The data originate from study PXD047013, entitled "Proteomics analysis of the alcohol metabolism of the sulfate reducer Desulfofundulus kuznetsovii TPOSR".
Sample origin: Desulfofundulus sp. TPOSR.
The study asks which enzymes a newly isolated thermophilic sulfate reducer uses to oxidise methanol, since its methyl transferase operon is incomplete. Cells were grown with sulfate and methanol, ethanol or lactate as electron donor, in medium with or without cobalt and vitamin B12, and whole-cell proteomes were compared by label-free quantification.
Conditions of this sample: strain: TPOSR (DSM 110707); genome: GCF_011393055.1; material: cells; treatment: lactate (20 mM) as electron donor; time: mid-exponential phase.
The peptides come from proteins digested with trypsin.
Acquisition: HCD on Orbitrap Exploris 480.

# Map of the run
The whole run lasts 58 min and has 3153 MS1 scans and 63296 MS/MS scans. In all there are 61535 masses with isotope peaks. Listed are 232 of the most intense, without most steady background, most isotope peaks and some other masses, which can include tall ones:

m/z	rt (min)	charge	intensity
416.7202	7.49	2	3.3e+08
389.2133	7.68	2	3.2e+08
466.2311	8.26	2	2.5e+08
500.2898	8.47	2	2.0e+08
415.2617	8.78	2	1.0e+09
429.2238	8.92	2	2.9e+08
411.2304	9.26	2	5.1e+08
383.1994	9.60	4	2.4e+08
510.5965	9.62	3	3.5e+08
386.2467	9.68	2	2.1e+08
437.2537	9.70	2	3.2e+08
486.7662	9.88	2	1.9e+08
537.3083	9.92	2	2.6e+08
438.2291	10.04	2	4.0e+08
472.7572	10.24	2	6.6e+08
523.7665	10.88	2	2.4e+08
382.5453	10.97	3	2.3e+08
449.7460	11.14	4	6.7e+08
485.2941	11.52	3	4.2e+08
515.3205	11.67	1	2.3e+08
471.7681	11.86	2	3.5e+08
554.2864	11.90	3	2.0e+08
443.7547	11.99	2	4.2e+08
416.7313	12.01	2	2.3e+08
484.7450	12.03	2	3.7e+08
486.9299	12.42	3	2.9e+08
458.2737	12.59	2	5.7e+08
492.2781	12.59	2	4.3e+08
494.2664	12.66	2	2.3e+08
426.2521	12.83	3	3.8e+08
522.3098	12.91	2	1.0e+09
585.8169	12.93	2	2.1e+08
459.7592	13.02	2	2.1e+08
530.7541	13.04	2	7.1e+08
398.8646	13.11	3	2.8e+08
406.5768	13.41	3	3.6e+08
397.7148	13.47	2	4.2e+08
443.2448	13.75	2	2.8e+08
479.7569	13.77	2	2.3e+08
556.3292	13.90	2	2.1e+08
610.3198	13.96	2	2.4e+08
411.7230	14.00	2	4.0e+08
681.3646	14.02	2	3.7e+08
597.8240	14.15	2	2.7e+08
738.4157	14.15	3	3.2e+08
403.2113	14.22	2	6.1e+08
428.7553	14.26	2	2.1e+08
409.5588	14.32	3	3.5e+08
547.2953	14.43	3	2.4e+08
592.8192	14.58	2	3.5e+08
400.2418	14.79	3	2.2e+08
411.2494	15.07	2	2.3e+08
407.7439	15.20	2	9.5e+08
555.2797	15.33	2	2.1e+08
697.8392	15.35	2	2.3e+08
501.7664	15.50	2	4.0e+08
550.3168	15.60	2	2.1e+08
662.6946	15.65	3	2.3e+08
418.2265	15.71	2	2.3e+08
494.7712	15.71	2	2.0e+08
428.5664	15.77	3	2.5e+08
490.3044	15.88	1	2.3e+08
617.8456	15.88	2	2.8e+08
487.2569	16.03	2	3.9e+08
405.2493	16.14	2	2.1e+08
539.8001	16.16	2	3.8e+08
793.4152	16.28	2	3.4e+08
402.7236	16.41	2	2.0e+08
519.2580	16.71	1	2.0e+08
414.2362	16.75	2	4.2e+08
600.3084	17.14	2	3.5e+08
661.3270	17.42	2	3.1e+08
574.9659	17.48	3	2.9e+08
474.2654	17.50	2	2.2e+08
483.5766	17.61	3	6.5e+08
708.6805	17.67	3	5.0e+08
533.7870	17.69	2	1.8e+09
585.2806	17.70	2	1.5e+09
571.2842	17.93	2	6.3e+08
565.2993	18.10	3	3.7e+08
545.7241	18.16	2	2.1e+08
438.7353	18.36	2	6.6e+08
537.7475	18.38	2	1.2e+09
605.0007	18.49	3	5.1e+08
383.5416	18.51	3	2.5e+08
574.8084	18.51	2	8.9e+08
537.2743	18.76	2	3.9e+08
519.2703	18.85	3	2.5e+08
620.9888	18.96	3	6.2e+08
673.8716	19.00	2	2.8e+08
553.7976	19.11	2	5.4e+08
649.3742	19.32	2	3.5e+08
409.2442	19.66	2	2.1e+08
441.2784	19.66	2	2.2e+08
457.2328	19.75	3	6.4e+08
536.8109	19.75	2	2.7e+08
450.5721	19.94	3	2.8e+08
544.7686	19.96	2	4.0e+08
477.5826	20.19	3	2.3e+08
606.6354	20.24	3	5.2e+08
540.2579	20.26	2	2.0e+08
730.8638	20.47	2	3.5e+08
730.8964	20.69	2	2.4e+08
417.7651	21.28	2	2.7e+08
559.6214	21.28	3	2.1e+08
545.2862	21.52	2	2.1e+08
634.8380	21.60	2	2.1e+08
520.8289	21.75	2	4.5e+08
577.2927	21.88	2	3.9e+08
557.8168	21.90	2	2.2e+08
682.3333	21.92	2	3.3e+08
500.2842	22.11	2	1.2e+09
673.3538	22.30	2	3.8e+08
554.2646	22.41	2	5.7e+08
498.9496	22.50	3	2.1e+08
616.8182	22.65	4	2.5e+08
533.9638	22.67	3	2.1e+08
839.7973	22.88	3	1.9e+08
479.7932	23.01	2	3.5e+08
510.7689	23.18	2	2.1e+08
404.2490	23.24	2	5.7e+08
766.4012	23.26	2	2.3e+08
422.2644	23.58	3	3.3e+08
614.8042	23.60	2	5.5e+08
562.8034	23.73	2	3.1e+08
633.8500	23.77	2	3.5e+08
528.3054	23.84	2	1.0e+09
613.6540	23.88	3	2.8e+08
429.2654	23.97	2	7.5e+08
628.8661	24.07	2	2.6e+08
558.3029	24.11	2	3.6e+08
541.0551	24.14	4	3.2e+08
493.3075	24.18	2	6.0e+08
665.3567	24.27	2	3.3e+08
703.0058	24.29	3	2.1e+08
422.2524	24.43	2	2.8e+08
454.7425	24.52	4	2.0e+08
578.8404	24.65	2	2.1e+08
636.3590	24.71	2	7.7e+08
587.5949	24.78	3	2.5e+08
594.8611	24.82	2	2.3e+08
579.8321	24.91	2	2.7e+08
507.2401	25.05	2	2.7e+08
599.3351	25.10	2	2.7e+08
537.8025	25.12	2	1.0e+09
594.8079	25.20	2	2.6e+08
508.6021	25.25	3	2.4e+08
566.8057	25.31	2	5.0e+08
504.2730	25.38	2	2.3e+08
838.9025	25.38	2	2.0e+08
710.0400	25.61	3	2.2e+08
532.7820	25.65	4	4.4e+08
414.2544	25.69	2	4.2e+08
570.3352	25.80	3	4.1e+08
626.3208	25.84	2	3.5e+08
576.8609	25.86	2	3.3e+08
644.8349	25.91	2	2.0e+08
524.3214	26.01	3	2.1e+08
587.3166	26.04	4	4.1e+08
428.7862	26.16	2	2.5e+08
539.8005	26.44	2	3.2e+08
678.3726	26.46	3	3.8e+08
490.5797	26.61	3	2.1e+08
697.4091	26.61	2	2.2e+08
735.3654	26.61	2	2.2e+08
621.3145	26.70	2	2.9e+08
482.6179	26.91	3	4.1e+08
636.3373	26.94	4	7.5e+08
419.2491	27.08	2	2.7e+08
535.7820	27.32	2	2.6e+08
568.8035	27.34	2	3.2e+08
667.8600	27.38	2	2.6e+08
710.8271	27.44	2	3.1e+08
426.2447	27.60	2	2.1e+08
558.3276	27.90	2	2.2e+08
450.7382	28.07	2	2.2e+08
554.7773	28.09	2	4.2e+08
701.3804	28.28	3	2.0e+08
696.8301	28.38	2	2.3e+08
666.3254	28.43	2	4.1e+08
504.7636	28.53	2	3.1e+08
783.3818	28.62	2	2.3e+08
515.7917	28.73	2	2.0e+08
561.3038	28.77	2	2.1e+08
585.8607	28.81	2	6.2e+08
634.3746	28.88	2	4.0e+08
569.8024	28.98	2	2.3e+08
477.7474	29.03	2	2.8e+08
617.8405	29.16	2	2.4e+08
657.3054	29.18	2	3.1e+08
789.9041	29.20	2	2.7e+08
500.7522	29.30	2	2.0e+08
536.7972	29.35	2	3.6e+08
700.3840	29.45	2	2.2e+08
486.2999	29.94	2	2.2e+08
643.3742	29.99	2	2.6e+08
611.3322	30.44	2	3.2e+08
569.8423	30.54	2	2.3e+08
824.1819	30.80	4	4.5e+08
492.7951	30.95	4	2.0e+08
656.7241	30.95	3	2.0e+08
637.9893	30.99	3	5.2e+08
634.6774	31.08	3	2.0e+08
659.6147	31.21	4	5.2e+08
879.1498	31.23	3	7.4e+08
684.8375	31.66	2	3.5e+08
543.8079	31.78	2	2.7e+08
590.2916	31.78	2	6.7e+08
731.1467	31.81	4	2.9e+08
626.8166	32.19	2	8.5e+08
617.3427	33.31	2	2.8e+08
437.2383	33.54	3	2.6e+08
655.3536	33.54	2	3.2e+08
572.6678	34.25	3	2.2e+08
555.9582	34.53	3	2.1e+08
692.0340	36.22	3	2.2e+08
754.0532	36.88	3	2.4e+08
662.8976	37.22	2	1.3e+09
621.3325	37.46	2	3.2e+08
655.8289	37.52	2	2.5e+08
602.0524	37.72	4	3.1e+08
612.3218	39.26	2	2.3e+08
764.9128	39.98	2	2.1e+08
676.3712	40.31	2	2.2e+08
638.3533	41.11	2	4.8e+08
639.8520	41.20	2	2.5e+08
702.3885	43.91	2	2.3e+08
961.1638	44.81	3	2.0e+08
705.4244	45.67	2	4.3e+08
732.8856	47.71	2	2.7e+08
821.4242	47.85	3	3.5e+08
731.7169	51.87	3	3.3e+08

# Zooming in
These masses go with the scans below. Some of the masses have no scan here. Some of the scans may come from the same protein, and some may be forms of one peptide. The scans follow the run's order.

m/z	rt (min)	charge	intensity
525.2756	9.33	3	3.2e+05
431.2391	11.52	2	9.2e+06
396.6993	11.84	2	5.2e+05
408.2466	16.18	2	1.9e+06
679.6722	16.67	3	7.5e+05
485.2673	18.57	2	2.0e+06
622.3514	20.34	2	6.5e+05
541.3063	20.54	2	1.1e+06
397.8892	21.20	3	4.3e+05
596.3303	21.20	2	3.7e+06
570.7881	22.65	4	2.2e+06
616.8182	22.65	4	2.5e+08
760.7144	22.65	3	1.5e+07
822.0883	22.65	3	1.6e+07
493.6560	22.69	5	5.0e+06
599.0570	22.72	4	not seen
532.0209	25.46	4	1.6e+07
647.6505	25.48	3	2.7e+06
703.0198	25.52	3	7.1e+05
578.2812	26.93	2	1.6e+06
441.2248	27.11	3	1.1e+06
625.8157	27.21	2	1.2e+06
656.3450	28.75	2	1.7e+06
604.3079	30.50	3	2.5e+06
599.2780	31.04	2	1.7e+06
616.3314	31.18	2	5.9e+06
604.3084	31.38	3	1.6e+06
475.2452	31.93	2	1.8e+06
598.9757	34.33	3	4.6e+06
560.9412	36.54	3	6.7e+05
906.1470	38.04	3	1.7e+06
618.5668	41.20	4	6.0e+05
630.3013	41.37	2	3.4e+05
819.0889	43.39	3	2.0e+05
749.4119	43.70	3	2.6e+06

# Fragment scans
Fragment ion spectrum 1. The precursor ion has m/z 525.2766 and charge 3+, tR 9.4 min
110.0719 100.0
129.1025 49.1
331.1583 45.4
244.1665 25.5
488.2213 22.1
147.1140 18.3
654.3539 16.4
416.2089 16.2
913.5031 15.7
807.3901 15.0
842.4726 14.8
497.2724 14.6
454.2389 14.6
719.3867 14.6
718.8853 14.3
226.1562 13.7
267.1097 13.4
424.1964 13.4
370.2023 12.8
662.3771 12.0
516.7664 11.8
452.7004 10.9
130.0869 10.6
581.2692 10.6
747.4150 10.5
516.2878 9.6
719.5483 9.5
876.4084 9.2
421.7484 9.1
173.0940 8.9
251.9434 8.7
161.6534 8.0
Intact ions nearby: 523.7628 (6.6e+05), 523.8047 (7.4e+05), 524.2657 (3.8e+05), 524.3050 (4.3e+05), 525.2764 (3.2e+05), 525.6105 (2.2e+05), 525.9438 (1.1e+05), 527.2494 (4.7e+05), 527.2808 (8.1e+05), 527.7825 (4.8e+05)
Match: HESGIHADGALKNPK (almost certain)
Fragment ions:
110.0719	imm. H
129.1025	y1-H2O
130.0869	y1-NH3
147.1140	y1
226.1562	y2-H2O
244.1665	y2
267.1097	b2
331.1583	b6 2+
421.7484	y8 2+
424.1964	b8 2+
452.7004	b9 2+
488.2213	b10 2+
654.3539	y13 2+
718.8853	y14 2+
719.3867	y14 2+ iso1
842.4726	y8
913.5031	y9

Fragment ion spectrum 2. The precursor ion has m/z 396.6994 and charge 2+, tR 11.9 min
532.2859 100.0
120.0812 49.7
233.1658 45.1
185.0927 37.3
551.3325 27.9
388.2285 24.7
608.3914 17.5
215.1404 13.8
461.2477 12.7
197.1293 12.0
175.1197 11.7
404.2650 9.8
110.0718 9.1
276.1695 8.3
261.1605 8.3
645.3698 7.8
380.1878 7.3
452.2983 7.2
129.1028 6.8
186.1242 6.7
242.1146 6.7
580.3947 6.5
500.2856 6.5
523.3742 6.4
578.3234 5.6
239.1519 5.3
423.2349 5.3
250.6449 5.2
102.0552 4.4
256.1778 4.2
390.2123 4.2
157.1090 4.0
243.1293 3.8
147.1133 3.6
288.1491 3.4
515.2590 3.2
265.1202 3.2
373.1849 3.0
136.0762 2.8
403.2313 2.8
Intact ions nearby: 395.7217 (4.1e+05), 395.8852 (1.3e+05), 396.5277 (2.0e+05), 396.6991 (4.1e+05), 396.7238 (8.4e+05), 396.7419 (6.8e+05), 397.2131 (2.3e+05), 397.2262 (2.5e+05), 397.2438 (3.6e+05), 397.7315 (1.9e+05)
Match: none found

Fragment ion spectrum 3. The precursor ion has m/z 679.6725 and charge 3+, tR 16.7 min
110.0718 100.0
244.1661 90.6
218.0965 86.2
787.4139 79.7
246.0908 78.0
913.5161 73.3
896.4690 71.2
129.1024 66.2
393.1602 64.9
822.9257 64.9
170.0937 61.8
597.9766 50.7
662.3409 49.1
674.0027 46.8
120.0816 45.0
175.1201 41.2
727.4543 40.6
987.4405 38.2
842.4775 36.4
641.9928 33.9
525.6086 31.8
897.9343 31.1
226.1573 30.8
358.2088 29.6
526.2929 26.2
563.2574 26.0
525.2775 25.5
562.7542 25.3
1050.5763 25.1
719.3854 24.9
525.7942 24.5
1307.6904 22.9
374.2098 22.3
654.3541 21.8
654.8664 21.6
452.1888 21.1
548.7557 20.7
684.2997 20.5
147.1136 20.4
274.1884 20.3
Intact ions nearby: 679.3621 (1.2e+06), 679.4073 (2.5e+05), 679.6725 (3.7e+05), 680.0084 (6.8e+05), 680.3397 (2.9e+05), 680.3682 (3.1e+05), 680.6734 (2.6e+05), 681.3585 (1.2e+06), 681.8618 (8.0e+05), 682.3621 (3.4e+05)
Against scan 1, this peptide measures about 463.19 Da heavier. Shared peaks include scan 1's y1, y2, y8, y9 and y13 2+. Moved by the same mass, divided by the ion's charge: scan 1's b6 2+ to 562.7542 (b10 2+ here), b9 2+ to 684.2997 (b13 2+ here).
Match: NMFAHESGIHADGALKNPK (almost certain)
Fragment ions:
110.0718	imm. H
120.0816	imm. F
129.1024	y1-H2O
147.1136	y1
218.0965	a2
226.1573	y2-H2O
244.1661	y2
246.0908	b2
358.2088	y3
393.1602	b3
525.7942	y10 2+
526.2929	y10 2+ iso1
562.7542	b10 2+
563.2574	b10 2+ iso1
597.9766	y17 3+
654.3541	y13 2+
674.0027	prec-NH3 3+
684.2997	b13 2+
727.4543	y7
787.4139	y15 2+
822.9257	y16 2+
842.4775	y8
896.4690	y17 2+
913.5161	y9
987.4405	b9
1050.5763	y10
1307.6904	y13

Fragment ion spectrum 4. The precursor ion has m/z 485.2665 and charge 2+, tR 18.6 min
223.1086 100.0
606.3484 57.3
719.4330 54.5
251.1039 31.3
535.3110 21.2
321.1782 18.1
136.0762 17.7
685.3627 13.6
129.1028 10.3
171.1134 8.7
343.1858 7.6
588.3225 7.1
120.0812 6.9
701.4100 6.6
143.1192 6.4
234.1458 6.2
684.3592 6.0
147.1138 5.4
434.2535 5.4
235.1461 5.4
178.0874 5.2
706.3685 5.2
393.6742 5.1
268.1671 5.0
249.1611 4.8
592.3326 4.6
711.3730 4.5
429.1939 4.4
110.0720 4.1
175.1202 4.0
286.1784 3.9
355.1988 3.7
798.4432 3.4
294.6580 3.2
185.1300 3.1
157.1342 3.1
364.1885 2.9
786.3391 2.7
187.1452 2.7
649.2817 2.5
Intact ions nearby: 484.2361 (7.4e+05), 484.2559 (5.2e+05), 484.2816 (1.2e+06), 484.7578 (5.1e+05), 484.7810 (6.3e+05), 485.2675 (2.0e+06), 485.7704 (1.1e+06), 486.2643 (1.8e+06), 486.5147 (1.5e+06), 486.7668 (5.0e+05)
Match: SYIATISSK (almost certain)
Fragment ions:
129.1028	y1-H2O
136.0762	imm. Y
147.1138	y1
157.1342	internal-IA-CO
185.1300	internal-IA
223.1086	a2
234.1458	y2
251.1039	b2
268.1671	internal-IAT-H2O
286.1784	internal-IAT
321.1782	y3
364.1885	b3
535.3110	y5
606.3484	y6
719.4330	y7

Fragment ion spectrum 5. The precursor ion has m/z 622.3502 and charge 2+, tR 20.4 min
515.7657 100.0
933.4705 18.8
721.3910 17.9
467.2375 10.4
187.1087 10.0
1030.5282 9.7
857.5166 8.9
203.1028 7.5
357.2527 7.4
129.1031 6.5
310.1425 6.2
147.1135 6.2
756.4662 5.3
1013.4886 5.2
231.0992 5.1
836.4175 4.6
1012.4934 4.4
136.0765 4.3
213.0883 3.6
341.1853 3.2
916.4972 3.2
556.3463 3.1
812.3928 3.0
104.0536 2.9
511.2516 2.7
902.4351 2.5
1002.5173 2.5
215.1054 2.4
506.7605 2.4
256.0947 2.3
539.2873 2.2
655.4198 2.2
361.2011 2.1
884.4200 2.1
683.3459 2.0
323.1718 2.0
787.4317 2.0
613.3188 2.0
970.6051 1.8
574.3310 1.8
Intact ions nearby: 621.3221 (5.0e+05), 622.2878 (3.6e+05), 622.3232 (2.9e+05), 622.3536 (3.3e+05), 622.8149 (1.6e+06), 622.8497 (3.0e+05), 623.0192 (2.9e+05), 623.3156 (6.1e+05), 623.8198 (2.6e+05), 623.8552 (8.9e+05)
Match: EGSITTVAQPLK (highly likely)
Fragment ions:
129.1031	y1-H2O
147.1135	y1
256.0947	b3-H2O
357.2527	y3
556.3463	y5
655.4198	y6
756.4662	y7
857.5166	y8
970.6051	y9
Probably mixed in: DVPPDPIYNSK/2 at m/z 622.81, with b2 215.1054, y4 511.2516, y6 721.3910, y7 836.4175, y8 933.4705, y9 1030.5282

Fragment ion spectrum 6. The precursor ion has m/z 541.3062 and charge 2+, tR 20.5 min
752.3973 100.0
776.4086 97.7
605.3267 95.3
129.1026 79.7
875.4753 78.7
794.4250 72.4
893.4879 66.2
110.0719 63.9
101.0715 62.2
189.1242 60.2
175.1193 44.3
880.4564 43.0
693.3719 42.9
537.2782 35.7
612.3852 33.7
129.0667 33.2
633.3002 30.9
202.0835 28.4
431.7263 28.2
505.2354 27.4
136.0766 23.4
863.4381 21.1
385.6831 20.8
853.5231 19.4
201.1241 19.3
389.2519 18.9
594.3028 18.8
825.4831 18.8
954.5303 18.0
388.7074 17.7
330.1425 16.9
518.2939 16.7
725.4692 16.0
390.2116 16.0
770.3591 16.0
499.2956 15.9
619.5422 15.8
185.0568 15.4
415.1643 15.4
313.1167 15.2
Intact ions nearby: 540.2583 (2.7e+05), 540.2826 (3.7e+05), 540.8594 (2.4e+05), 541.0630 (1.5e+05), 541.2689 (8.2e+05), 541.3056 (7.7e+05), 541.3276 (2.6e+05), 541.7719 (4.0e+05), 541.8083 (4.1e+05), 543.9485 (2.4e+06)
Match: AGATHVGVTVIG (almost certain)
Fragment ions:
101.0715	a2
110.0719	imm. H
129.0667	b2
189.1242	y2
201.1241	internal-VT
388.7074	b9-H2O 2+
537.2782	b6
594.3028	b7
693.3719	b8
776.4086	b9-H2O
794.4250	b9
875.4753	b10-H2O
893.4879	b10

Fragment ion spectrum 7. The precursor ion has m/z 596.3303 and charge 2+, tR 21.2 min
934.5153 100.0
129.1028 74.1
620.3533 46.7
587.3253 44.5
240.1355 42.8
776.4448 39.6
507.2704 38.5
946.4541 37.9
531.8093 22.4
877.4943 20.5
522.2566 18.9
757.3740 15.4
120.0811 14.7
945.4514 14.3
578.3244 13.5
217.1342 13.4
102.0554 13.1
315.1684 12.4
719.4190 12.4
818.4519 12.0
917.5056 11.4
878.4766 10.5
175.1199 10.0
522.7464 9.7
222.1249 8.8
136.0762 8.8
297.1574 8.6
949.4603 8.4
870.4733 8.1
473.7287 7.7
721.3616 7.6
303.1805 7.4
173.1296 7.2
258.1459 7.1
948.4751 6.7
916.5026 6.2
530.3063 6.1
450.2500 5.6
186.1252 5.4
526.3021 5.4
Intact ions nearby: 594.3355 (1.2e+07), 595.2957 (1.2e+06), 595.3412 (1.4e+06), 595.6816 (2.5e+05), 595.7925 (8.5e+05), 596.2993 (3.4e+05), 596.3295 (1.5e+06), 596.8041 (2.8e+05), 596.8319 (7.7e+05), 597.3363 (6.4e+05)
Match: EKGTGVLGFAGR (almost certain)
Fragment ions:
102.0554	a1
120.0811	imm. F
175.1199	y1
186.1252	internal-KG
240.1355	b2-H2O
258.1459	b2
297.1574	b3-H2O
303.1805	y3
315.1684	b3
450.2500	y4
507.2704	y5
531.8093	y11 2+
587.3253	prec-H2O 2+
620.3533	y6
719.4190	y7
776.4448	y8
877.4943	y9
916.5026	y10-H2O
934.5153	y10

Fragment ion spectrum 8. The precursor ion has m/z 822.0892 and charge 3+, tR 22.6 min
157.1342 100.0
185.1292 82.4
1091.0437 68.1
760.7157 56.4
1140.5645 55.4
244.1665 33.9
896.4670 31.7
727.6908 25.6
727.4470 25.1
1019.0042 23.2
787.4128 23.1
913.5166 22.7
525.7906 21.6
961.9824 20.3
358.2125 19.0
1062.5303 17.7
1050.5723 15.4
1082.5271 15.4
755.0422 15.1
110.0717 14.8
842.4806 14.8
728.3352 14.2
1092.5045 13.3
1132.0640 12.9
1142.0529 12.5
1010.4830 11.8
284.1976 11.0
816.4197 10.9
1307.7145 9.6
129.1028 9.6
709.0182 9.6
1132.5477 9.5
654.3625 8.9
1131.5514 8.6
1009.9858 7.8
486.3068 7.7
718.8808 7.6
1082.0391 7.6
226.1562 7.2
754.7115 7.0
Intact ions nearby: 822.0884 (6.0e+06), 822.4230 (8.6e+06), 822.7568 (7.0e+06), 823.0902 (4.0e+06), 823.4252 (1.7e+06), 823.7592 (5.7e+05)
Against scan 3, the neutral mass is about 427.25 Da heavier. Shared peaks include scan 3's y8, y9, y10, y10 2+, y13, y13 2+, y15 2+ and y17 2+.
Match: AIVGSNMFAHESGIHADGALKNPK (almost certain)
Fragment ions:
110.0717	imm. H
129.1028	y1-H2O
157.1342	a2
185.1292	b2
226.1562	y2-H2O
244.1665	y2
284.1976	b3
358.2125	y3
486.3068	y4
525.7906	y10 2+
654.3625	y13 2+
718.8808	y14 2+
727.4470	y7
727.6908	y21 3+
760.7157	y22 3+
787.4128	y15 2+
816.4197	prec-NH3 3+
842.4806	y8
896.4670	y17 2+
913.5166	y9
961.9824	y18 2+
1009.9858	y19-H2O 2+
1010.4830	b10-H2O
1019.0042	y19 2+
1050.5723	y10
1062.5303	y20 2+
1082.0391	y21-H2O 2+
1082.5271	y21-NH3 2+
1091.0437	y21 2+
1131.5514	y22-H2O 2+
1132.0640	y22-NH3 2+
1140.5645	y22 2+
1307.7145	y13

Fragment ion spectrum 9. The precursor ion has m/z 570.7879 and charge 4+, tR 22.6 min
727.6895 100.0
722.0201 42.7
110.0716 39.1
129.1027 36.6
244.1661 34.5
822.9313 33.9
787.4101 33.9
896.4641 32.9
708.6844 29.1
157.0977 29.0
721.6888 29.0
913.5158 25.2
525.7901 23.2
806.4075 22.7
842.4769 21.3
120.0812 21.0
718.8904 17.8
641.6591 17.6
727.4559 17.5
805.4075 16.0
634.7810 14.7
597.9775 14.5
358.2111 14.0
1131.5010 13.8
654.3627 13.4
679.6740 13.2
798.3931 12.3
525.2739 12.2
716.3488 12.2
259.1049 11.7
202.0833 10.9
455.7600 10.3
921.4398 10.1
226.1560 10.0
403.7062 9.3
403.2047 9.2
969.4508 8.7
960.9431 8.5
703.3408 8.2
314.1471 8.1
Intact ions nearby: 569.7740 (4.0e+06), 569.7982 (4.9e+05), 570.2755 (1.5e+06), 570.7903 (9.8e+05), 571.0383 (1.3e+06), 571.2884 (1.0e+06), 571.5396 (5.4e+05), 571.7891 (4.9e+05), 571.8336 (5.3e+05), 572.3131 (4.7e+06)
Compared with scan 8, this peptide measures about 184.12 Da lighter. The two peak together, so the shorter may have broken off the longer in the ion source. Shared peaks include scan 8's y7, y8, y9, y10 2+, y13 2+, y15 2+, y17 2+ and y21 3+.
Match: VGSNMFAHESGIHADGALKNPK (almost certain)
Fragment ions:
110.0716	imm. H
120.0812	imm. F
129.1027	a2
157.0977	b2
202.0833	internal-SN
226.1560	y2-H2O
244.1661	y2
259.1049	internal-GSN
358.2111	y3
525.2739	y15 3+
525.7901	y10 2+
597.9775	y17 3+
641.6591	y18 3+
654.3627	y13 2+
679.6740	y19 3+
708.6844	y20 3+
727.4559	y7
727.6895	y21 3+
787.4101	y15 2+
822.9313	y16 2+
842.4769	y8
896.4641	y17 2+
913.5158	y9

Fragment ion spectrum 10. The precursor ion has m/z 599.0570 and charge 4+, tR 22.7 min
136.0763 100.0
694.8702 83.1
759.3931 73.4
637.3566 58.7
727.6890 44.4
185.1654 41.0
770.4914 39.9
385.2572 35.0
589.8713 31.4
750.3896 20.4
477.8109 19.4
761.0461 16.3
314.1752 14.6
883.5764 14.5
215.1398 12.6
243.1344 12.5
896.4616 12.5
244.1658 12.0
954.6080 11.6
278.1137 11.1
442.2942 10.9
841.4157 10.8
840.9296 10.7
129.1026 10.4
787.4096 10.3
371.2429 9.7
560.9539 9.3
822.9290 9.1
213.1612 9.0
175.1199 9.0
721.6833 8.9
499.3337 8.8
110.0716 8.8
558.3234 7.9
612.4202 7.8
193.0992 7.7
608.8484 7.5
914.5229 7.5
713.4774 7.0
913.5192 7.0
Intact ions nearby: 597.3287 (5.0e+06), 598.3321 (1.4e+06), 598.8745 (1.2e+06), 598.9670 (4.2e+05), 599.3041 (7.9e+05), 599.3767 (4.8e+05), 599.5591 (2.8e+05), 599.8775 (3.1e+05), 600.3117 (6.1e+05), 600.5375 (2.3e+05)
Relative to scan 8, this peptide measures about 71.05 Da lighter. Shared peaks include scan 8's y2, y9, y15 2+, y17 2+ and y21 3+.
Match: IVGSNMFAHESGIHADGALKNPK (highly likely)
Fragment ions:
110.0716	imm. H
129.1026	y1-H2O
185.1654	a2
213.1612	b2
244.1658	y2
727.6890	y21 3+
787.4096	y15 2+
822.9290	y16 2+
896.4616	y17 2+
913.5192	y9
914.5229	y9 iso1

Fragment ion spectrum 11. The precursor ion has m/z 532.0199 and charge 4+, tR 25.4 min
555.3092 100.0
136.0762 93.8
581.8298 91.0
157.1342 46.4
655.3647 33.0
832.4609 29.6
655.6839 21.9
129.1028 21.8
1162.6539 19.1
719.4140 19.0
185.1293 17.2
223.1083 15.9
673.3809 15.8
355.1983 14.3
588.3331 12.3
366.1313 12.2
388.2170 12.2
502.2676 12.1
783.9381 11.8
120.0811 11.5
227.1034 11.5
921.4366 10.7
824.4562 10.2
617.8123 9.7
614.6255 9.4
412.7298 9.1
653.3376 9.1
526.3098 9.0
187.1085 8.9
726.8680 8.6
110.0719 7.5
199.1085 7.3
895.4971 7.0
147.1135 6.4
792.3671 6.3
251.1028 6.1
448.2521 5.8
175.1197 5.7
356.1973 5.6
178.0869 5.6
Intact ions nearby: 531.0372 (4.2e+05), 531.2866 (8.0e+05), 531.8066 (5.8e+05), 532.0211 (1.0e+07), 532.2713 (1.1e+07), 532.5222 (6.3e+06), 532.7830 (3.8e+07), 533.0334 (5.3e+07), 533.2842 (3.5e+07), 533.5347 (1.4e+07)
Relative to scan 8, the neutral mass is about 339.20 Da lighter. Recurring here: scan 8's b2. Moved by the same mass, divided by the ion's charge: scan 8's y4 to 147.1135 (y1 here), y10 2+ to 356.1973 (y7 2+ here), y15 2+ to 617.8123 (y12 2+ here), y17 2+ to 726.8680 (y14 2+ here), y21 2+ to 921.4366 (y18 2+ here).
Match: AIVGSNMFAHESGIHADGALK (highly likely)
Fragment ions:
110.0719	imm. H
120.0811	imm. F
129.1028	y1-H2O
147.1135	y1
157.1342	a2
185.1293	b2
356.1973	y7 2+
412.7298	y8 2+
614.6255	y18 3+
617.8123	y12 2+
653.3376	y13 2+
726.8680	y14 2+
824.4562	y8
921.4366	y18 2+

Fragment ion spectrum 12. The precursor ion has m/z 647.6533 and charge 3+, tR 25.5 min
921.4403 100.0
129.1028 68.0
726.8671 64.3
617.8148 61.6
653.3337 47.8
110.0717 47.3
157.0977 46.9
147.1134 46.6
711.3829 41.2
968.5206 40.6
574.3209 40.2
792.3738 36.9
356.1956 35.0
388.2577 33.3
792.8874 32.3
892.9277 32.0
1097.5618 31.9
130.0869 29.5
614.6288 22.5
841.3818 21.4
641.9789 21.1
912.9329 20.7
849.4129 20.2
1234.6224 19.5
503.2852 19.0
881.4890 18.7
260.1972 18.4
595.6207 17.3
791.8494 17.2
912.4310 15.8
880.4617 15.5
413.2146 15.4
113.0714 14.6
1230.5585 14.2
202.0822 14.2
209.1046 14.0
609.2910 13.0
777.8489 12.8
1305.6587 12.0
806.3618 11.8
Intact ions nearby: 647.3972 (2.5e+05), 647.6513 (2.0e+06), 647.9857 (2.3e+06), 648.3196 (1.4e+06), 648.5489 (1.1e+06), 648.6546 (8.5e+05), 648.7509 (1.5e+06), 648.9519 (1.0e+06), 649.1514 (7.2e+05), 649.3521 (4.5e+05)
Relative to scan 11, the neutral mass is about 184.11 Da lighter. The two peak together, so the shorter may have broken off the longer in the ion source. Recurring here: that scan's y1, y7 2+, y12 2+, y13 2+, y14 2+, y18 2+ and y18 3+.
Match: VGSNMFAHESGIHADGALK (almost certain)
Fragment ions:
110.0717	imm. H
129.1028	a2
130.0869	y1-NH3
147.1134	y1
157.0977	b2
202.0822	internal-SN
209.1046	internal-AH
260.1972	y2
356.1956	y7 2+
388.2577	y4
503.2852	y5
574.3209	y6
595.6207	y17 3+
614.6288	y18 3+
617.8148	y12 2+
641.9789	prec-NH3 3+
653.3337	y13 2+
711.3829	y7
726.8671	y14 2+
841.3818	b17 2+
849.4129	y16 2+
881.4890	y9
892.9277	y17 2+
912.4310	y18-H2O 2+
912.9329	y18-NH3 2+
921.4403	y18 2+
968.5206	y10
1097.5618	y11
1230.5585	b12
1234.6224	y12
1305.6587	y13

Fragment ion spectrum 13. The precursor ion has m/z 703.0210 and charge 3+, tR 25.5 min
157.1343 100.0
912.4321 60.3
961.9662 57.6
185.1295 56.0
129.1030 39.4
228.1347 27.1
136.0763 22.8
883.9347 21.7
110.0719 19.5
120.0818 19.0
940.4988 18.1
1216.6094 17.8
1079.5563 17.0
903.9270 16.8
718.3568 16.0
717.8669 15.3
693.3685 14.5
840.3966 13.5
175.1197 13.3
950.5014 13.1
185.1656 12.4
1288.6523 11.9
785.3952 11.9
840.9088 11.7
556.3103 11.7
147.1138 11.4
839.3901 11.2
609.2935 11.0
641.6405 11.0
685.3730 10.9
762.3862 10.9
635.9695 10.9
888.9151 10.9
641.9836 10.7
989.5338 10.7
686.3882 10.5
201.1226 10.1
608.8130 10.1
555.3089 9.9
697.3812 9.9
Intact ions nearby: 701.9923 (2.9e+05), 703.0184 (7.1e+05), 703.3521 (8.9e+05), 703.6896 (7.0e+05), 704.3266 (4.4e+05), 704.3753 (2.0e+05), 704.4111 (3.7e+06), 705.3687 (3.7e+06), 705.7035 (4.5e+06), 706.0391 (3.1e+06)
Compared with scan 11, this peptide measures about 18.01 Da lighter. The peaks in common include that scan's b2 and y1. Moved by the same mass, divided by the ion's charge: scan 11's y12 2+ to 608.8130, y14 2+ to 717.8669, y18 2+ to 912.4321.
Match: AIVGSNMFAHESGIHAD(-18.01)GALK (highly likely)
Fragment ions:
110.0719	imm. H
120.0818	imm. F
129.1030	y1-H2O
147.1138	y1
157.1343	a2
185.1295	b2
556.3103	y6
608.8130	y12 2+
693.3685	y7
717.8669	y14 2+
840.3966	y16 2+
883.9347	y17 2+
888.9151	b18 2+
903.9270	y18-NH3 2+
912.4321	y18 2+
950.5014	y10
961.9662	y19 2+
1079.5563	y11
1216.6094	y12

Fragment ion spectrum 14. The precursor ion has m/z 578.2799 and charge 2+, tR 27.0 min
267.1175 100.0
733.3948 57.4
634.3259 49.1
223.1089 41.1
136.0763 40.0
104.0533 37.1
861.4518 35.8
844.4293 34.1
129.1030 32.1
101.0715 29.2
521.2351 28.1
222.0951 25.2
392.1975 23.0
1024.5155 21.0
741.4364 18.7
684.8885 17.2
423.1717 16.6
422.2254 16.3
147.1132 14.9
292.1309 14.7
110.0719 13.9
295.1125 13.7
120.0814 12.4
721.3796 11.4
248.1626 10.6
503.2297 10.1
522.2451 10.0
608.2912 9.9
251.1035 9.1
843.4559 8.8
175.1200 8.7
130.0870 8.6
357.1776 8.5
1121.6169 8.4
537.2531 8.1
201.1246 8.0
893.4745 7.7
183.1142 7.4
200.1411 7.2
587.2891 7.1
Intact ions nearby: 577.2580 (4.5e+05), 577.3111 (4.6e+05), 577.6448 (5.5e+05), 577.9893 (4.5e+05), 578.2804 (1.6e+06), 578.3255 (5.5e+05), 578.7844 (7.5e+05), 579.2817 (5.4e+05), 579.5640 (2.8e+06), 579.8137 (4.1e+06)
Match: MYQVLENMK (highly likely)
Fragment ions:
101.0715	imm. Q
104.0533	imm. M
129.1030	y1-H2O
130.0870	y1-NH3
136.0763	imm. Y
147.1132	y1
267.1175	a2
292.1309	internal-YQ
295.1125	b2
357.1776	internal-LEN
392.1975	y3
422.2254	y7-H2O 2+
423.1717	b3
503.2297	y4-H2O
522.2451	b4
634.3259	y5
733.3948	y6
844.4293	y7-NH3
861.4518	y7
1024.5155	y8

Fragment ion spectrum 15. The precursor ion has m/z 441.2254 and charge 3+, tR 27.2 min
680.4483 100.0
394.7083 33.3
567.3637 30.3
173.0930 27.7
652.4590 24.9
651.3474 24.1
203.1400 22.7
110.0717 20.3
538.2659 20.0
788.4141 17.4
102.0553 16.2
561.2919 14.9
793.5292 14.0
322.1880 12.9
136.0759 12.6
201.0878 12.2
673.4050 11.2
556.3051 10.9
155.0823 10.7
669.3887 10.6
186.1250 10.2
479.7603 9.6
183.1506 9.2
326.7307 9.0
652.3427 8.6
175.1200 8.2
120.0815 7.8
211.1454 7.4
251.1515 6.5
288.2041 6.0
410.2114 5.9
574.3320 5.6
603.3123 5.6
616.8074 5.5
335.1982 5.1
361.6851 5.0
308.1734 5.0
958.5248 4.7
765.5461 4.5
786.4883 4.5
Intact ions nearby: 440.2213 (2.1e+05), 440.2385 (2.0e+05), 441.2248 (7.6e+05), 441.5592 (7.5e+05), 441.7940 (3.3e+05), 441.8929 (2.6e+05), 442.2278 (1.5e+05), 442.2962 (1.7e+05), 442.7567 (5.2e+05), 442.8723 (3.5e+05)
Match: AEYGIHLSEFR (almost certain)
Fragment ions:
102.0553	imm. E
110.0717	imm. H
120.0815	imm. F
136.0759	imm. Y
173.0930	a2
175.1200	y1
201.0878	b2
308.1734	internal-GIH
322.1880	y2
394.7083	y6 2+
479.7603	y8 2+
538.2659	y4
561.2919	y9 2+
616.8074	y10-H2O 2+
651.3474	y5
788.4141	y6
958.5248	y8

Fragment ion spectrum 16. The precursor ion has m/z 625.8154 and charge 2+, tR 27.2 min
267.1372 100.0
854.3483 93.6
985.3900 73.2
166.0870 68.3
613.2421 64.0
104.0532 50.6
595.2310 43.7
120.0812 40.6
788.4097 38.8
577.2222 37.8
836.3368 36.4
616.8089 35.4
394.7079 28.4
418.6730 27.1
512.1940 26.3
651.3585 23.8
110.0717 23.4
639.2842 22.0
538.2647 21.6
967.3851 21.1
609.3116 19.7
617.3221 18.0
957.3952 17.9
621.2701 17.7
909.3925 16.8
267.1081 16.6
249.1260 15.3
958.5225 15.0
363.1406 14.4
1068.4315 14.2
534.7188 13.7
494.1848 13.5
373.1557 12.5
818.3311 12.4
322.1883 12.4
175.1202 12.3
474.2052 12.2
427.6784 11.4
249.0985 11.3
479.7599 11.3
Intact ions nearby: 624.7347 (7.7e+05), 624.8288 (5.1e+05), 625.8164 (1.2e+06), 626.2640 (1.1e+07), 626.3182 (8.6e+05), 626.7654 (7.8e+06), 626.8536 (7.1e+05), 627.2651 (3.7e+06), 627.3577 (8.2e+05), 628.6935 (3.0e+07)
Compared with scan 15, this peptide measures about 71.04 Da lighter. Recurring here: scan 15's y1, y2, y4, y5, y6, y6 2+, y8 and y8 2+.
Match: EYGIHLSEFR (almost certain)
Fragment ions:
110.0717	imm. H
120.0812	imm. F
175.1202	y1
322.1883	y2
394.7079	y6 2+
479.7599	y8 2+
538.2647	y4
616.8089	prec-H2O 2+
651.3585	y5
788.4097	y6
958.5225	y8

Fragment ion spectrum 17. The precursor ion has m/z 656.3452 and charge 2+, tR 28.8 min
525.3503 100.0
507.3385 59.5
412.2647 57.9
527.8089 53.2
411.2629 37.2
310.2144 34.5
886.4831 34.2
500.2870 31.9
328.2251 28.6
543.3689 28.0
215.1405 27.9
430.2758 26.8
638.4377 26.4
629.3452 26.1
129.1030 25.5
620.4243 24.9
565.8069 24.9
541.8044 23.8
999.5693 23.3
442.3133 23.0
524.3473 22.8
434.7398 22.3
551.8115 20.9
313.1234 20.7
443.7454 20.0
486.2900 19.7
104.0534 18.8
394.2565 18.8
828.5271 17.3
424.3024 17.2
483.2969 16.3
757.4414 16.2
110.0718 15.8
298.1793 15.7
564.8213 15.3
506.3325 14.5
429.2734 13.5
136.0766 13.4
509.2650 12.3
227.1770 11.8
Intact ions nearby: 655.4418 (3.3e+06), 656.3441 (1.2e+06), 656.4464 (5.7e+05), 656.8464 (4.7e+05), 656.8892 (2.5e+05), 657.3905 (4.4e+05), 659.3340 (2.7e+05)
Match: RPLFDKELMY (almost certain)
Fragment ions:
104.0534	imm. M
136.0766	imm. Y
313.1234	y2
434.7398	b7-H2O 2+
443.7454	b7 2+
500.2870	b8 2+
565.8069	b9 2+
629.3452	b5
757.4414	b6
886.4831	b7
999.5693	b8

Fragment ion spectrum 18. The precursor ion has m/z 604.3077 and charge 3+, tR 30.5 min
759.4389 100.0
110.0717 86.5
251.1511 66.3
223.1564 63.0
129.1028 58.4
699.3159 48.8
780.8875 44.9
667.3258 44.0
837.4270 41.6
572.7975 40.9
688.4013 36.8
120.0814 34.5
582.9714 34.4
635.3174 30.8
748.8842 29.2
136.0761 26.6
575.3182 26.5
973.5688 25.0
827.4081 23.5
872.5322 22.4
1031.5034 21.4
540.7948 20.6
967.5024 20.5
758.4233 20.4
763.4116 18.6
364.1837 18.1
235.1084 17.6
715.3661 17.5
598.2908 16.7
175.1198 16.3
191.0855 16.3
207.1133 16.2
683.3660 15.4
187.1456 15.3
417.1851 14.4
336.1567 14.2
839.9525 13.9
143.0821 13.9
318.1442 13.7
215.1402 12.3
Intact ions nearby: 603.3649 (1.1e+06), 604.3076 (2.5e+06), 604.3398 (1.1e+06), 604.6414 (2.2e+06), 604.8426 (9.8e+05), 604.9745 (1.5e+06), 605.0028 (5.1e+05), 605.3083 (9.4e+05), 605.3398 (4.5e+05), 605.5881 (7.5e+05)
Match: HLMGIDLGFKTEM(+15.99)FR (almost certain)
Fragment ions:
110.0717	imm. H
120.0814	imm. F
175.1198	y1
223.1564	a2
251.1511	b2
364.1837	b3-H2O
417.1851	internal-MGID
540.7948	y9-CH4SO 2+
572.7975	y9 2+
582.9714	prec-CH4SO 3+
635.3174	y5-CH4SO
667.3258	b6
683.3660	y12-CH4SO 2+
699.3159	y5
715.3661	y12 2+
748.8842	y13-CH4SO 2+
763.4116	y6-CH4SO
780.8875	y13 2+
827.4081	y6
837.4270	b8
967.5024	y8-CH4SO
1031.5034	y8
Probably mixed in: YATIAIDIATR/2 at m/z 604.34, with b2 235.1084, b3 336.1567, y5 575.3182, y6 688.4013, y7 759.4389, y9 973.5688

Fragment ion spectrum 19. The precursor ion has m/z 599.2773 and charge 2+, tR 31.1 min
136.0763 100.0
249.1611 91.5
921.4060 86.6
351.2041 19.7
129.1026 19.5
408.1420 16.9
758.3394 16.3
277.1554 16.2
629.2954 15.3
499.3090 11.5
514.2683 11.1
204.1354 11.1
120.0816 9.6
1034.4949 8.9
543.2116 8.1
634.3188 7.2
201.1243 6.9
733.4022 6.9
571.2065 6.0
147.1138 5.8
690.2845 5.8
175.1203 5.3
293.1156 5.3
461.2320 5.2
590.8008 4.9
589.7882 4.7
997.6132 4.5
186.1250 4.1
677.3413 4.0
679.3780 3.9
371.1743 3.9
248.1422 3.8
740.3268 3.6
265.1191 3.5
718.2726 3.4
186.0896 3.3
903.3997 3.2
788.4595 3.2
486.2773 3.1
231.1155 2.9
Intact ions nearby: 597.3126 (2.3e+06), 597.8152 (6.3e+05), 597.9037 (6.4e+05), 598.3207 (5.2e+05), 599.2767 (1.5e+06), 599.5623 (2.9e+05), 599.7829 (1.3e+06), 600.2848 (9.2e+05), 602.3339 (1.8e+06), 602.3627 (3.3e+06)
Match: YIYEDYFGK (almost certain)
Fragment ions:
120.0816	imm. F
129.1026	y1-H2O
136.0763	imm. Y
147.1138	y1
186.1250	y2-H2O
204.1354	y2
249.1611	a2
265.1191	internal-YE-CO
277.1554	b2
293.1156	internal-YE
351.2041	y3
408.1420	internal-YED
514.2683	y4
571.2065	internal-YEDY
629.2954	y5
740.3268	y6-H2O
758.3394	y6
903.3997	y7-H2O
921.4060	y7
1034.4949	y8

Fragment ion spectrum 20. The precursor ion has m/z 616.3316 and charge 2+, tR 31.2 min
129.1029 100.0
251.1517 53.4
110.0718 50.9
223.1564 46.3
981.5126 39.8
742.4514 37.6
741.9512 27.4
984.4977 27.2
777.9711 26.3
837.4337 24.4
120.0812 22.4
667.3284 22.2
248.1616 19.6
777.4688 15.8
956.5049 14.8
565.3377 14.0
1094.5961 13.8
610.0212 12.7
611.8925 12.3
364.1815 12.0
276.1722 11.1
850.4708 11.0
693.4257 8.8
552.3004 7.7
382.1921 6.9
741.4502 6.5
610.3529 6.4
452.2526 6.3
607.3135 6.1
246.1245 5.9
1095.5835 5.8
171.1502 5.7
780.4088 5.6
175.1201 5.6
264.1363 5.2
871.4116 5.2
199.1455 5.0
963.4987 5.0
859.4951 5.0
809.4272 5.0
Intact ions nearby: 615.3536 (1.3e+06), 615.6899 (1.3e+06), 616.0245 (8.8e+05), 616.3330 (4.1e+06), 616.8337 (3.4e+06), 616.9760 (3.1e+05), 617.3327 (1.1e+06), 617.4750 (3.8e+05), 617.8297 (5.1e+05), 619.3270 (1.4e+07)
Against scan 18, the neutral mass is about 579.25 Da lighter. Recurring here: scan 18's b2, b6 and b8. Moved by the same mass: that scan's y6 to 248.1616 (y2 here), y8 to 452.2526 (y4 here).
Match: HLMGIDLGFKT (almost certain)
Fragment ions:
110.0718	imm. H
120.0812	imm. F
223.1564	a2
248.1616	y2
251.1517	b2
276.1722	internal-FK
364.1815	b3-H2O
382.1921	b3
452.2526	y4
552.3004	b5
565.3377	y5
667.3284	b6
780.4088	b7
837.4337	b8
850.4708	y8
956.5049	a9
963.4987	y9-H2O
981.5126	y9
984.4977	b9
1094.5961	y10

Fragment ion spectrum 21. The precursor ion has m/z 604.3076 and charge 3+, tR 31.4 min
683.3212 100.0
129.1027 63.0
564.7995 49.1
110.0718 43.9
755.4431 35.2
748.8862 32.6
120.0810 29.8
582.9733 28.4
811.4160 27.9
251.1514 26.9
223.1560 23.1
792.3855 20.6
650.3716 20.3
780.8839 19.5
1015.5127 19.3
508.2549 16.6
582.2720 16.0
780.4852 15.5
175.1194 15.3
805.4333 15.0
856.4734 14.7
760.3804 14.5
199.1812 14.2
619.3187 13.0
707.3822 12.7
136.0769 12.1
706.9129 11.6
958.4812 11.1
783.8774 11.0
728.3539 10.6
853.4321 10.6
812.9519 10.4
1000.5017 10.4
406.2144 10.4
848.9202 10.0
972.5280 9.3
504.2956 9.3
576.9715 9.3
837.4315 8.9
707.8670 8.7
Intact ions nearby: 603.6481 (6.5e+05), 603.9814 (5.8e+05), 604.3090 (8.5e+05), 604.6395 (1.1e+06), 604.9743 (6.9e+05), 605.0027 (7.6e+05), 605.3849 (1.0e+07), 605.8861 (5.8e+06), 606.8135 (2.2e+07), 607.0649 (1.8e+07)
The same precursor as scan 18. A modification may sit on another residue here, which would move the fragments between the two sites. The peaks in common include that scan's b2, y1 and y13 2+.
Match: HLM(+15.99)GIDLGFKTEMFR (almost certain)
Fragment ions:
110.0718	imm. H
120.0810	imm. F
175.1194	y1
223.1560	a2
251.1514	b2
406.2144	y6 2+
504.2956	b5-CH4SO
508.2549	y8 2+
564.7995	b10 2+
582.2720	y4
582.9733	prec-CH4SO 3+
619.3187	b6-CH4SO
683.3212	b6
748.8862	y13-CH4SO 2+
780.8839	y13 2+
811.4160	y6
837.4315	y14 2+
853.4321	b8
958.4812	y7
1000.5017	b9
1015.5127	y8

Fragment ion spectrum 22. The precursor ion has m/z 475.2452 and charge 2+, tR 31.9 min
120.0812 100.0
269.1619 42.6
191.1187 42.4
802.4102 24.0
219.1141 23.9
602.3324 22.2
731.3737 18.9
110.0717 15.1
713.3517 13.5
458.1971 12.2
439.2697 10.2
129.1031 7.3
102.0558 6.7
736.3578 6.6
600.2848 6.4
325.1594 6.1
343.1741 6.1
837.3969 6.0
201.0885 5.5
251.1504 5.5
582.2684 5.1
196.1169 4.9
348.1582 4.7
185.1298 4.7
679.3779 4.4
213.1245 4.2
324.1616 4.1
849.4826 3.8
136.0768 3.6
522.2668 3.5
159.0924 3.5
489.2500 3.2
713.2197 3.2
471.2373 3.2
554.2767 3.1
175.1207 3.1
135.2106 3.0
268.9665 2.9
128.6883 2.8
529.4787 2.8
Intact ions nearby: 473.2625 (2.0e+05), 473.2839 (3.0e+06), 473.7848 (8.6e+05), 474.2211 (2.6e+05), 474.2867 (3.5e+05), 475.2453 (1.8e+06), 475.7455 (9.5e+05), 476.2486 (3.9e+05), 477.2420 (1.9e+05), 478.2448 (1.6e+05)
Match: FAEYGIHL (almost certain)
Fragment ions:
102.0558	imm. E
110.0717	imm. H
120.0812	imm. F
136.0768	imm. Y
191.1187	a2
201.0885	internal-AE
219.1141	b2
251.1504	y2-H2O
269.1619	y2
348.1582	b3
439.2697	y4
471.2373	internal-YGIH
602.3324	y5
731.3737	y6
802.4102	y7

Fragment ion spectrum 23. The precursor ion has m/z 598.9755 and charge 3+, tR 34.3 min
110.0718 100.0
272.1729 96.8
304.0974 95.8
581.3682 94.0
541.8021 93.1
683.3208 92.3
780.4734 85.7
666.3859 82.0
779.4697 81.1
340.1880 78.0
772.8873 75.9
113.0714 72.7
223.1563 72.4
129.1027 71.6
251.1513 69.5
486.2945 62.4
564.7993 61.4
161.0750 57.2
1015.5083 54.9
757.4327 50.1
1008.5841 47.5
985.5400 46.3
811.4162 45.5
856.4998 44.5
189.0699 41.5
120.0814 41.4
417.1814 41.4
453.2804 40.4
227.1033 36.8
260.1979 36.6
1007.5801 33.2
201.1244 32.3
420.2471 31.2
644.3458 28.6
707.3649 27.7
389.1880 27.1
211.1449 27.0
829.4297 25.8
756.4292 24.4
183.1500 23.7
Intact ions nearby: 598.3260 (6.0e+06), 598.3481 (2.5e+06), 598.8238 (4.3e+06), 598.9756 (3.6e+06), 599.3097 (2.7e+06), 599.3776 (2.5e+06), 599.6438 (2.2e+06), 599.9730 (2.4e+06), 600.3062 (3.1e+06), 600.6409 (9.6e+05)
Against scan 21, this peptide measures about 16.00 Da lighter. Recurring here: scan 21's b2, y6 and y8. Moved by the same mass, divided by the ion's charge: scan 21's y13 2+ to 772.8873, y14 2+ to 829.4297.
Match: HLMGIDLGFKTEMFR (almost certain)
Fragment ions:
110.0718	imm. H
120.0814	imm. F
223.1563	a2
251.1513	b2
564.7993	y9 2+
683.3208	y5
707.3649	y12 2+
772.8873	y13 2+
811.4162	y6
829.4297	y14 2+
1015.5083	y8
Probably mixed in: GMDIIFVTTAK/2 at m/z 598.32, with b2 189.0699, b3 304.0974, b4 417.1814, y4 420.2471, y6 666.3859, y7 779.4697, y9 1007.5801

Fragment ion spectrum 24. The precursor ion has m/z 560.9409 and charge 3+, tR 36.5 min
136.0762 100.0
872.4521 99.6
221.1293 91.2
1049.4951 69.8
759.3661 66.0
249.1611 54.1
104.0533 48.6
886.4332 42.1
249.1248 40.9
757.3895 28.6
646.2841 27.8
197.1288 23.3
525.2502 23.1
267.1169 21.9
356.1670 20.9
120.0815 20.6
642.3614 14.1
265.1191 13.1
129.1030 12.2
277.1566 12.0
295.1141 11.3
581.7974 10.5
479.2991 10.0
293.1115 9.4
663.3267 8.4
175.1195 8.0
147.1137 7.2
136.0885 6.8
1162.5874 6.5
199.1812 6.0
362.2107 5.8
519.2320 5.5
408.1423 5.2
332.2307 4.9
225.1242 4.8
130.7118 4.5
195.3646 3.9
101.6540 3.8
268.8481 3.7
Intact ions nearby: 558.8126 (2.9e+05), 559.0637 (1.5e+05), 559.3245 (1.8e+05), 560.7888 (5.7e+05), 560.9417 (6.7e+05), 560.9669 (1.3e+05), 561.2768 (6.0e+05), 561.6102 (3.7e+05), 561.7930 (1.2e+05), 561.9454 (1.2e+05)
Match: (-18.01)-ELMYIYEDYFGKK (more likely than not)
Fragment ions:
104.0533	imm. M
120.0815	imm. F
129.1030	y1-H2O
136.0762	imm. Y
147.1137	y1
197.1288	a2
225.1242	b2
249.1611	internal-YI-CO
265.1191	internal-YE-CO
267.1169	internal-MY-CO
277.1566	internal-YI
293.1115	internal-YE
295.1141	internal-MY
332.2307	y3
356.1670	b3
408.1423	internal-YED
479.2991	y4
519.2320	b4
525.2502	y8 2+
581.7974	y9 2+
642.3614	y5
663.3267	y10 2+
757.3895	y6
886.4332	y7
1049.4951	y8
1162.5874	y9

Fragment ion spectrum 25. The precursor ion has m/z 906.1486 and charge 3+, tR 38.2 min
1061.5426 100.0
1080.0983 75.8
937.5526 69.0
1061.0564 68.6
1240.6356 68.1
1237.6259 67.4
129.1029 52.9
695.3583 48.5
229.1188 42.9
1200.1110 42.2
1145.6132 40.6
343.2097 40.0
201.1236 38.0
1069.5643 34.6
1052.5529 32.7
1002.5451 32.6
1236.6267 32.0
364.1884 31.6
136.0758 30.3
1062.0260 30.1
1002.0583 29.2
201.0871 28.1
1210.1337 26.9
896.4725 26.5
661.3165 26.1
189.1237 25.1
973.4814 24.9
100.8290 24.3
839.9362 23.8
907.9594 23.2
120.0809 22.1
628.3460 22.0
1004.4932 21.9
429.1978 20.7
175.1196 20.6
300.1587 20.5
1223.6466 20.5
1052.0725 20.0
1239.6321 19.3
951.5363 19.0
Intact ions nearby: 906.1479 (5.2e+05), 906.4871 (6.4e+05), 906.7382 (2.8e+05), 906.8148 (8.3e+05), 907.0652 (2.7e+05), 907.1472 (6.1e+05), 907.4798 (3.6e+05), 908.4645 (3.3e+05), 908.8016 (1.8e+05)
Match: unassigned

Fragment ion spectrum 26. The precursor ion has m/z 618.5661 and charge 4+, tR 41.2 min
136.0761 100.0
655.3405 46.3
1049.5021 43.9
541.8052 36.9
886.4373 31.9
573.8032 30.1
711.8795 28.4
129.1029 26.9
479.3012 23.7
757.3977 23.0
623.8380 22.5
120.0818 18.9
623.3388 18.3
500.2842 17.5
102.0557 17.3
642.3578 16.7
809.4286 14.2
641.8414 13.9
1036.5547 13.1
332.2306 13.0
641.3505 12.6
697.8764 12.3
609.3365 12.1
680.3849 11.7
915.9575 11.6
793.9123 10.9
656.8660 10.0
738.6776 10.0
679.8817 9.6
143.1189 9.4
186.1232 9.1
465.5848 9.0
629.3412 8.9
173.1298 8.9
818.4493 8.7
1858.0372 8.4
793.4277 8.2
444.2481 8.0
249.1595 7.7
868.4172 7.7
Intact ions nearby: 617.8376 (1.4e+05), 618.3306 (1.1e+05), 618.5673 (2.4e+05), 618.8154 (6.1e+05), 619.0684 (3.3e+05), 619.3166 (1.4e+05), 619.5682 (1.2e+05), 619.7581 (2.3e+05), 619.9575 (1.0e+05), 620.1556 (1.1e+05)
Match: RPLFDKELM(+15.99)YIYEDYFGKK (almost certain)
Fragment ions:
102.0557	imm. E
120.0818	imm. F
129.1029	y1-H2O
136.0761	imm. Y
186.1232	internal-GK
332.2306	y3
479.3012	y4
500.2842	b8 2+
573.8032	b9 2+
629.3412	b5
642.3578	y5
655.3405	b10 2+
711.8795	b11 2+
757.3977	y6
868.4172	y7-H2O
886.4373	y7
1049.5021	y8

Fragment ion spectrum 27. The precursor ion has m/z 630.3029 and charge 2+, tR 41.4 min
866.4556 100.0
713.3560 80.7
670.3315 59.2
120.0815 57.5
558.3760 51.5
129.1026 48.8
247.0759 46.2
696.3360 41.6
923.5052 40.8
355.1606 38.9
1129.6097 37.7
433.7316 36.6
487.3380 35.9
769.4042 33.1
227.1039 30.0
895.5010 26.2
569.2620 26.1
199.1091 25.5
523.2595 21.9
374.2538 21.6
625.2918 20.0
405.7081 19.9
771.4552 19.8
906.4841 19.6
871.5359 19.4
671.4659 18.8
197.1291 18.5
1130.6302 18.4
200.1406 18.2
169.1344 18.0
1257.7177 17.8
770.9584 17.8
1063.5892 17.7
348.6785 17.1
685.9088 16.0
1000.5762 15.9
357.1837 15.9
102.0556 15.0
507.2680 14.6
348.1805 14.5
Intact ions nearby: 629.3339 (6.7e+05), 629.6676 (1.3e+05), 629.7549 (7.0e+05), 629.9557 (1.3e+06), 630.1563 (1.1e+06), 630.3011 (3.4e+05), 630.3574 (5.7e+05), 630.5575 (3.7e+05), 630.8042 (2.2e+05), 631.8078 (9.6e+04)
Match: MDFPVFFNSR (almost certain)
Fragment ions:
120.0815	imm. F
247.0759	b2
433.7316	y7 2+
507.2680	y8 2+
523.2595	y4
670.3315	y5
769.4042	y6
866.4556	y7

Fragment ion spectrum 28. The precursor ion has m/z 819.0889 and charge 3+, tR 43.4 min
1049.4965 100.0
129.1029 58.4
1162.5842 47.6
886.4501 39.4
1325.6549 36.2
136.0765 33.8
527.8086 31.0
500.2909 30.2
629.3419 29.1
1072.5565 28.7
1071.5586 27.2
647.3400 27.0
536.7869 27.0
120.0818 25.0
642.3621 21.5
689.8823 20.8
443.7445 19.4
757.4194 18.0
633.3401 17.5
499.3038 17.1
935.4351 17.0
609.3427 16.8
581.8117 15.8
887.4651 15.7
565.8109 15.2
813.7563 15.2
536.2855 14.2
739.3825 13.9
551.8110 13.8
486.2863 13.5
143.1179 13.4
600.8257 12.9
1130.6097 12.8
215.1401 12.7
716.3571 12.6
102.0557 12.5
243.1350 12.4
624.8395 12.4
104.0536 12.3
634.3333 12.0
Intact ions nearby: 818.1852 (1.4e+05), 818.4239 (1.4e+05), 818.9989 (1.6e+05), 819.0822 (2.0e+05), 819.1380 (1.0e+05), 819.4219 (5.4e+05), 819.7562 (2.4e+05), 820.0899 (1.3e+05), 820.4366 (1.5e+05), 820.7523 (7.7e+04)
Relative to scan 26, this peptide measures about 15.99 Da lighter. Recurring here: that scan's b5, b8 2+, y5, y7 and y8. Moved by the same mass, divided by the ion's charge: that scan's b9 2+ to 565.8109, b10 2+ to 647.3400.
Match: RPLFDKELMYIYEDYFGKK (highly likely)
Fragment ions:
102.0557	imm. E
104.0536	imm. M
120.0818	imm. F
129.1029	y1-H2O
136.0765	imm. Y
215.1401	internal-EL-CO
243.1350	internal-EL
443.7445	b7 2+
500.2909	b8 2+
565.8109	b9 2+
629.3419	b5
642.3621	y5
647.3400	b10 2+
739.3825	y6-H2O
886.4501	y7
1049.4965	y8
1130.6097	b9
1162.5842	y9
1325.6549	y10

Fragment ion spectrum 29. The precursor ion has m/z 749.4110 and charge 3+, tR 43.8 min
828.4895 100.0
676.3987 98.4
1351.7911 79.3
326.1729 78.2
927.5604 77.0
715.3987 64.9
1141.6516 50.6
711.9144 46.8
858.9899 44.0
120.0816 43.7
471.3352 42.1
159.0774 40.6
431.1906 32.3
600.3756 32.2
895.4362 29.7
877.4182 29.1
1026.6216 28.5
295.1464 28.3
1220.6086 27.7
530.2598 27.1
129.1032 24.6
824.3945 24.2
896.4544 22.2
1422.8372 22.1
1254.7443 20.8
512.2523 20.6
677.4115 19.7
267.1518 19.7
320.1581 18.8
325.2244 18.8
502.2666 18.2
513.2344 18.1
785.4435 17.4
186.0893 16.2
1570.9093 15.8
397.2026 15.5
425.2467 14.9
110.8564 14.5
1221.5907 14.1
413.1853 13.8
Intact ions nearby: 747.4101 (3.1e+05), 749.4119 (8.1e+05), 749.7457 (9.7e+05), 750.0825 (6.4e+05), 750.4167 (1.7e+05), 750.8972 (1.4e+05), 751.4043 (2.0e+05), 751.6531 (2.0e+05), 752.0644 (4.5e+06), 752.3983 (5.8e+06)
Match: TGSGQVFFAPLDVVLDEPVKK (almost certain)
Fragment ions:
120.0816	imm. F
129.1032	y1-H2O
159.0774	b2
186.0893	internal-GQ
267.1518	internal-FF-CO
295.1464	internal-FF
325.2244	internal-PVK
326.1729	internal-PLD
413.1853	b5-H2O
431.1906	b5
471.3352	y4
502.2666	a6
512.2523	b6-H2O
513.2344	b6-NH3
530.2598	b6
600.3756	y5
676.3987	y12 2+
711.9144	y13 2+
715.3987	y6
785.4435	y14 2+
824.3945	b8
828.4895	y7
858.9899	y15 2+
877.4182	b9-H2O
895.4362	b9
927.5604	y8
1026.6216	y9
1141.6516	y10
1220.6086	b12
1254.7443	y11
1351.7911	y12
1422.8372	y13

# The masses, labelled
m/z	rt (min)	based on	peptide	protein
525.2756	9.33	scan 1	HESGIHADGALKNPK	Homocitrate synthase NifV (A0A1M6IT90)
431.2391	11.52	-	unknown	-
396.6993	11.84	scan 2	unknown	-
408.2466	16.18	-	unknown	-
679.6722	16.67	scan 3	NMFAHESGIHADGALKNPK	Homocitrate synthase NifV (A0A1M6IT90)
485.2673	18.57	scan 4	SYIATISSK	Looped-hinge helix DNA binding domain-containing protein, AbrB family (A0A1M6MK53)
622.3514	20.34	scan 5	EGSITTVAQPLK	Crotonobetainyl-CoA:carnitine CoA-transferase CaiB (A0A1M6BBY9)
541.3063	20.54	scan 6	AGATHVGVTVIG	Homocitrate synthase NifV (A0A1M6IT90)
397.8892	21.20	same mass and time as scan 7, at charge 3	EKGTGVLGFAGR	Ferredoxin (A0A1M6G4D0)
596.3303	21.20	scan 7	EKGTGVLGFAGR	Ferredoxin (A0A1M6G4D0)
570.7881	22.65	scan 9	VGSNMFAHESGIHADGALKNPK	Homocitrate synthase NifV (A0A1M6IT90)
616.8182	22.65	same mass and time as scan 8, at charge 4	AIVGSNMFAHESGIHADGALKNPK	Homocitrate synthase NifV (A0A1M6IT90)
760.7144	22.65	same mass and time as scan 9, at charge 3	VGSNMFAHESGIHADGALKNPK	Homocitrate synthase NifV (A0A1M6IT90)
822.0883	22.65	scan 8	AIVGSNMFAHESGIHADGALKNPK	Homocitrate synthase NifV (A0A1M6IT90)
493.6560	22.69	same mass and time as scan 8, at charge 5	AIVGSNMFAHESGIHADGALKNPK	Homocitrate synthase NifV (A0A1M6IT90)
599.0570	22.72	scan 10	IVGSNMFAHESGIHADGALKNPK	Homocitrate synthase NifV (A0A1M6IT90)
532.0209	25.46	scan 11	AIVGSNMFAHESGIHADGALK	Homocitrate synthase NifV (A0A1M6IT90)
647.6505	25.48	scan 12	VGSNMFAHESGIHADGALK	Homocitrate synthase NifV (A0A1M6IT90)
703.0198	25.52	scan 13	AIVGSNMFAHESGIHAD(-18.01)GALK	Homocitrate synthase NifV (A0A1M6IT90)
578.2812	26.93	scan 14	MYQVLENMK	Crotonobetainyl-CoA:carnitine CoA-transferase CaiB (A0A1M6BBY9)
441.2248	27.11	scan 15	AEYGIHLSEFR	Homocitrate synthase NifV (A0A1M6IT90)
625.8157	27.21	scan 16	EYGIHLSEFR	Homocitrate synthase NifV (A0A1M6IT90)
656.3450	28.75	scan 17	RPLFDKELMY	Homocitrate synthase NifV (A0A1M6IT90)
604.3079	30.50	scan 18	HLMGIDLGFKTEM(+15.99)FR	Homocitrate synthase NifV (A0A1M6IT90)
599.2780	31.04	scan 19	YIYEDYFGK	Homocitrate synthase NifV (A0A1M6IT90)
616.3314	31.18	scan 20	HLMGIDLGFKT	Homocitrate synthase NifV (A0A1M6IT90)
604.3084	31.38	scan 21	HLM(+15.99)GIDLGFKTEMFR	Homocitrate synthase NifV (A0A1M6IT90)
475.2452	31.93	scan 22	FAEYGIHL	Homocitrate synthase NifV (A0A1M6IT90)
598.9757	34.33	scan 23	HLMGIDLGFKTEMFR	Homocitrate synthase NifV (A0A1M6IT90)
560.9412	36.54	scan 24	(-18.01)-ELMYIYEDYFGKK (uncertain)	Homocitrate synthase NifV (A0A1M6IT90), if the peptide is right
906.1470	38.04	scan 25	unknown	-
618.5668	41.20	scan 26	RPLFDKELM(+15.99)YIYEDYFGKK	Homocitrate synthase NifV (A0A1M6IT90)
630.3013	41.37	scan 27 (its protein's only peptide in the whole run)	MDFPVFFNSR	glgA (rests on one peptide)
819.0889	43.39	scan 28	RPLFDKELMYIYEDYFGKK	Homocitrate synthase NifV (A0A1M6IT90)
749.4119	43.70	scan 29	TGSGQVFFAPLDVVLDEPVKK	Endonuclease, Uma2 family (Restriction endonuclease fold) (A0A1M6K3C7)

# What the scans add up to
- Scans 1, 3, 6, 8, 9, 10, 11, 12, 13, 15, 16, 17, 18, 19, 20, 21, 22, 23, 26 and 28: 16 peptides of Homocitrate synthase NifV (SAMN02745219_02409, A0A1M6IT90, Desulfofundulus thermosubterraneus). These scans cover residues 225-236, 255-269, 288-311, 342-353 and 370-388 of its 388 residues. Scan 24 may belong here too.
- Scans 5 and 14: 2 peptides of Crotonobetainyl-CoA:carnitine CoA-transferase CaiB (SAMN02745219_00381, A0A1M6BBY9, Desulfofundulus thermosubterraneus). These scans cover residues 1-9 and 334-345 of its 388 residues.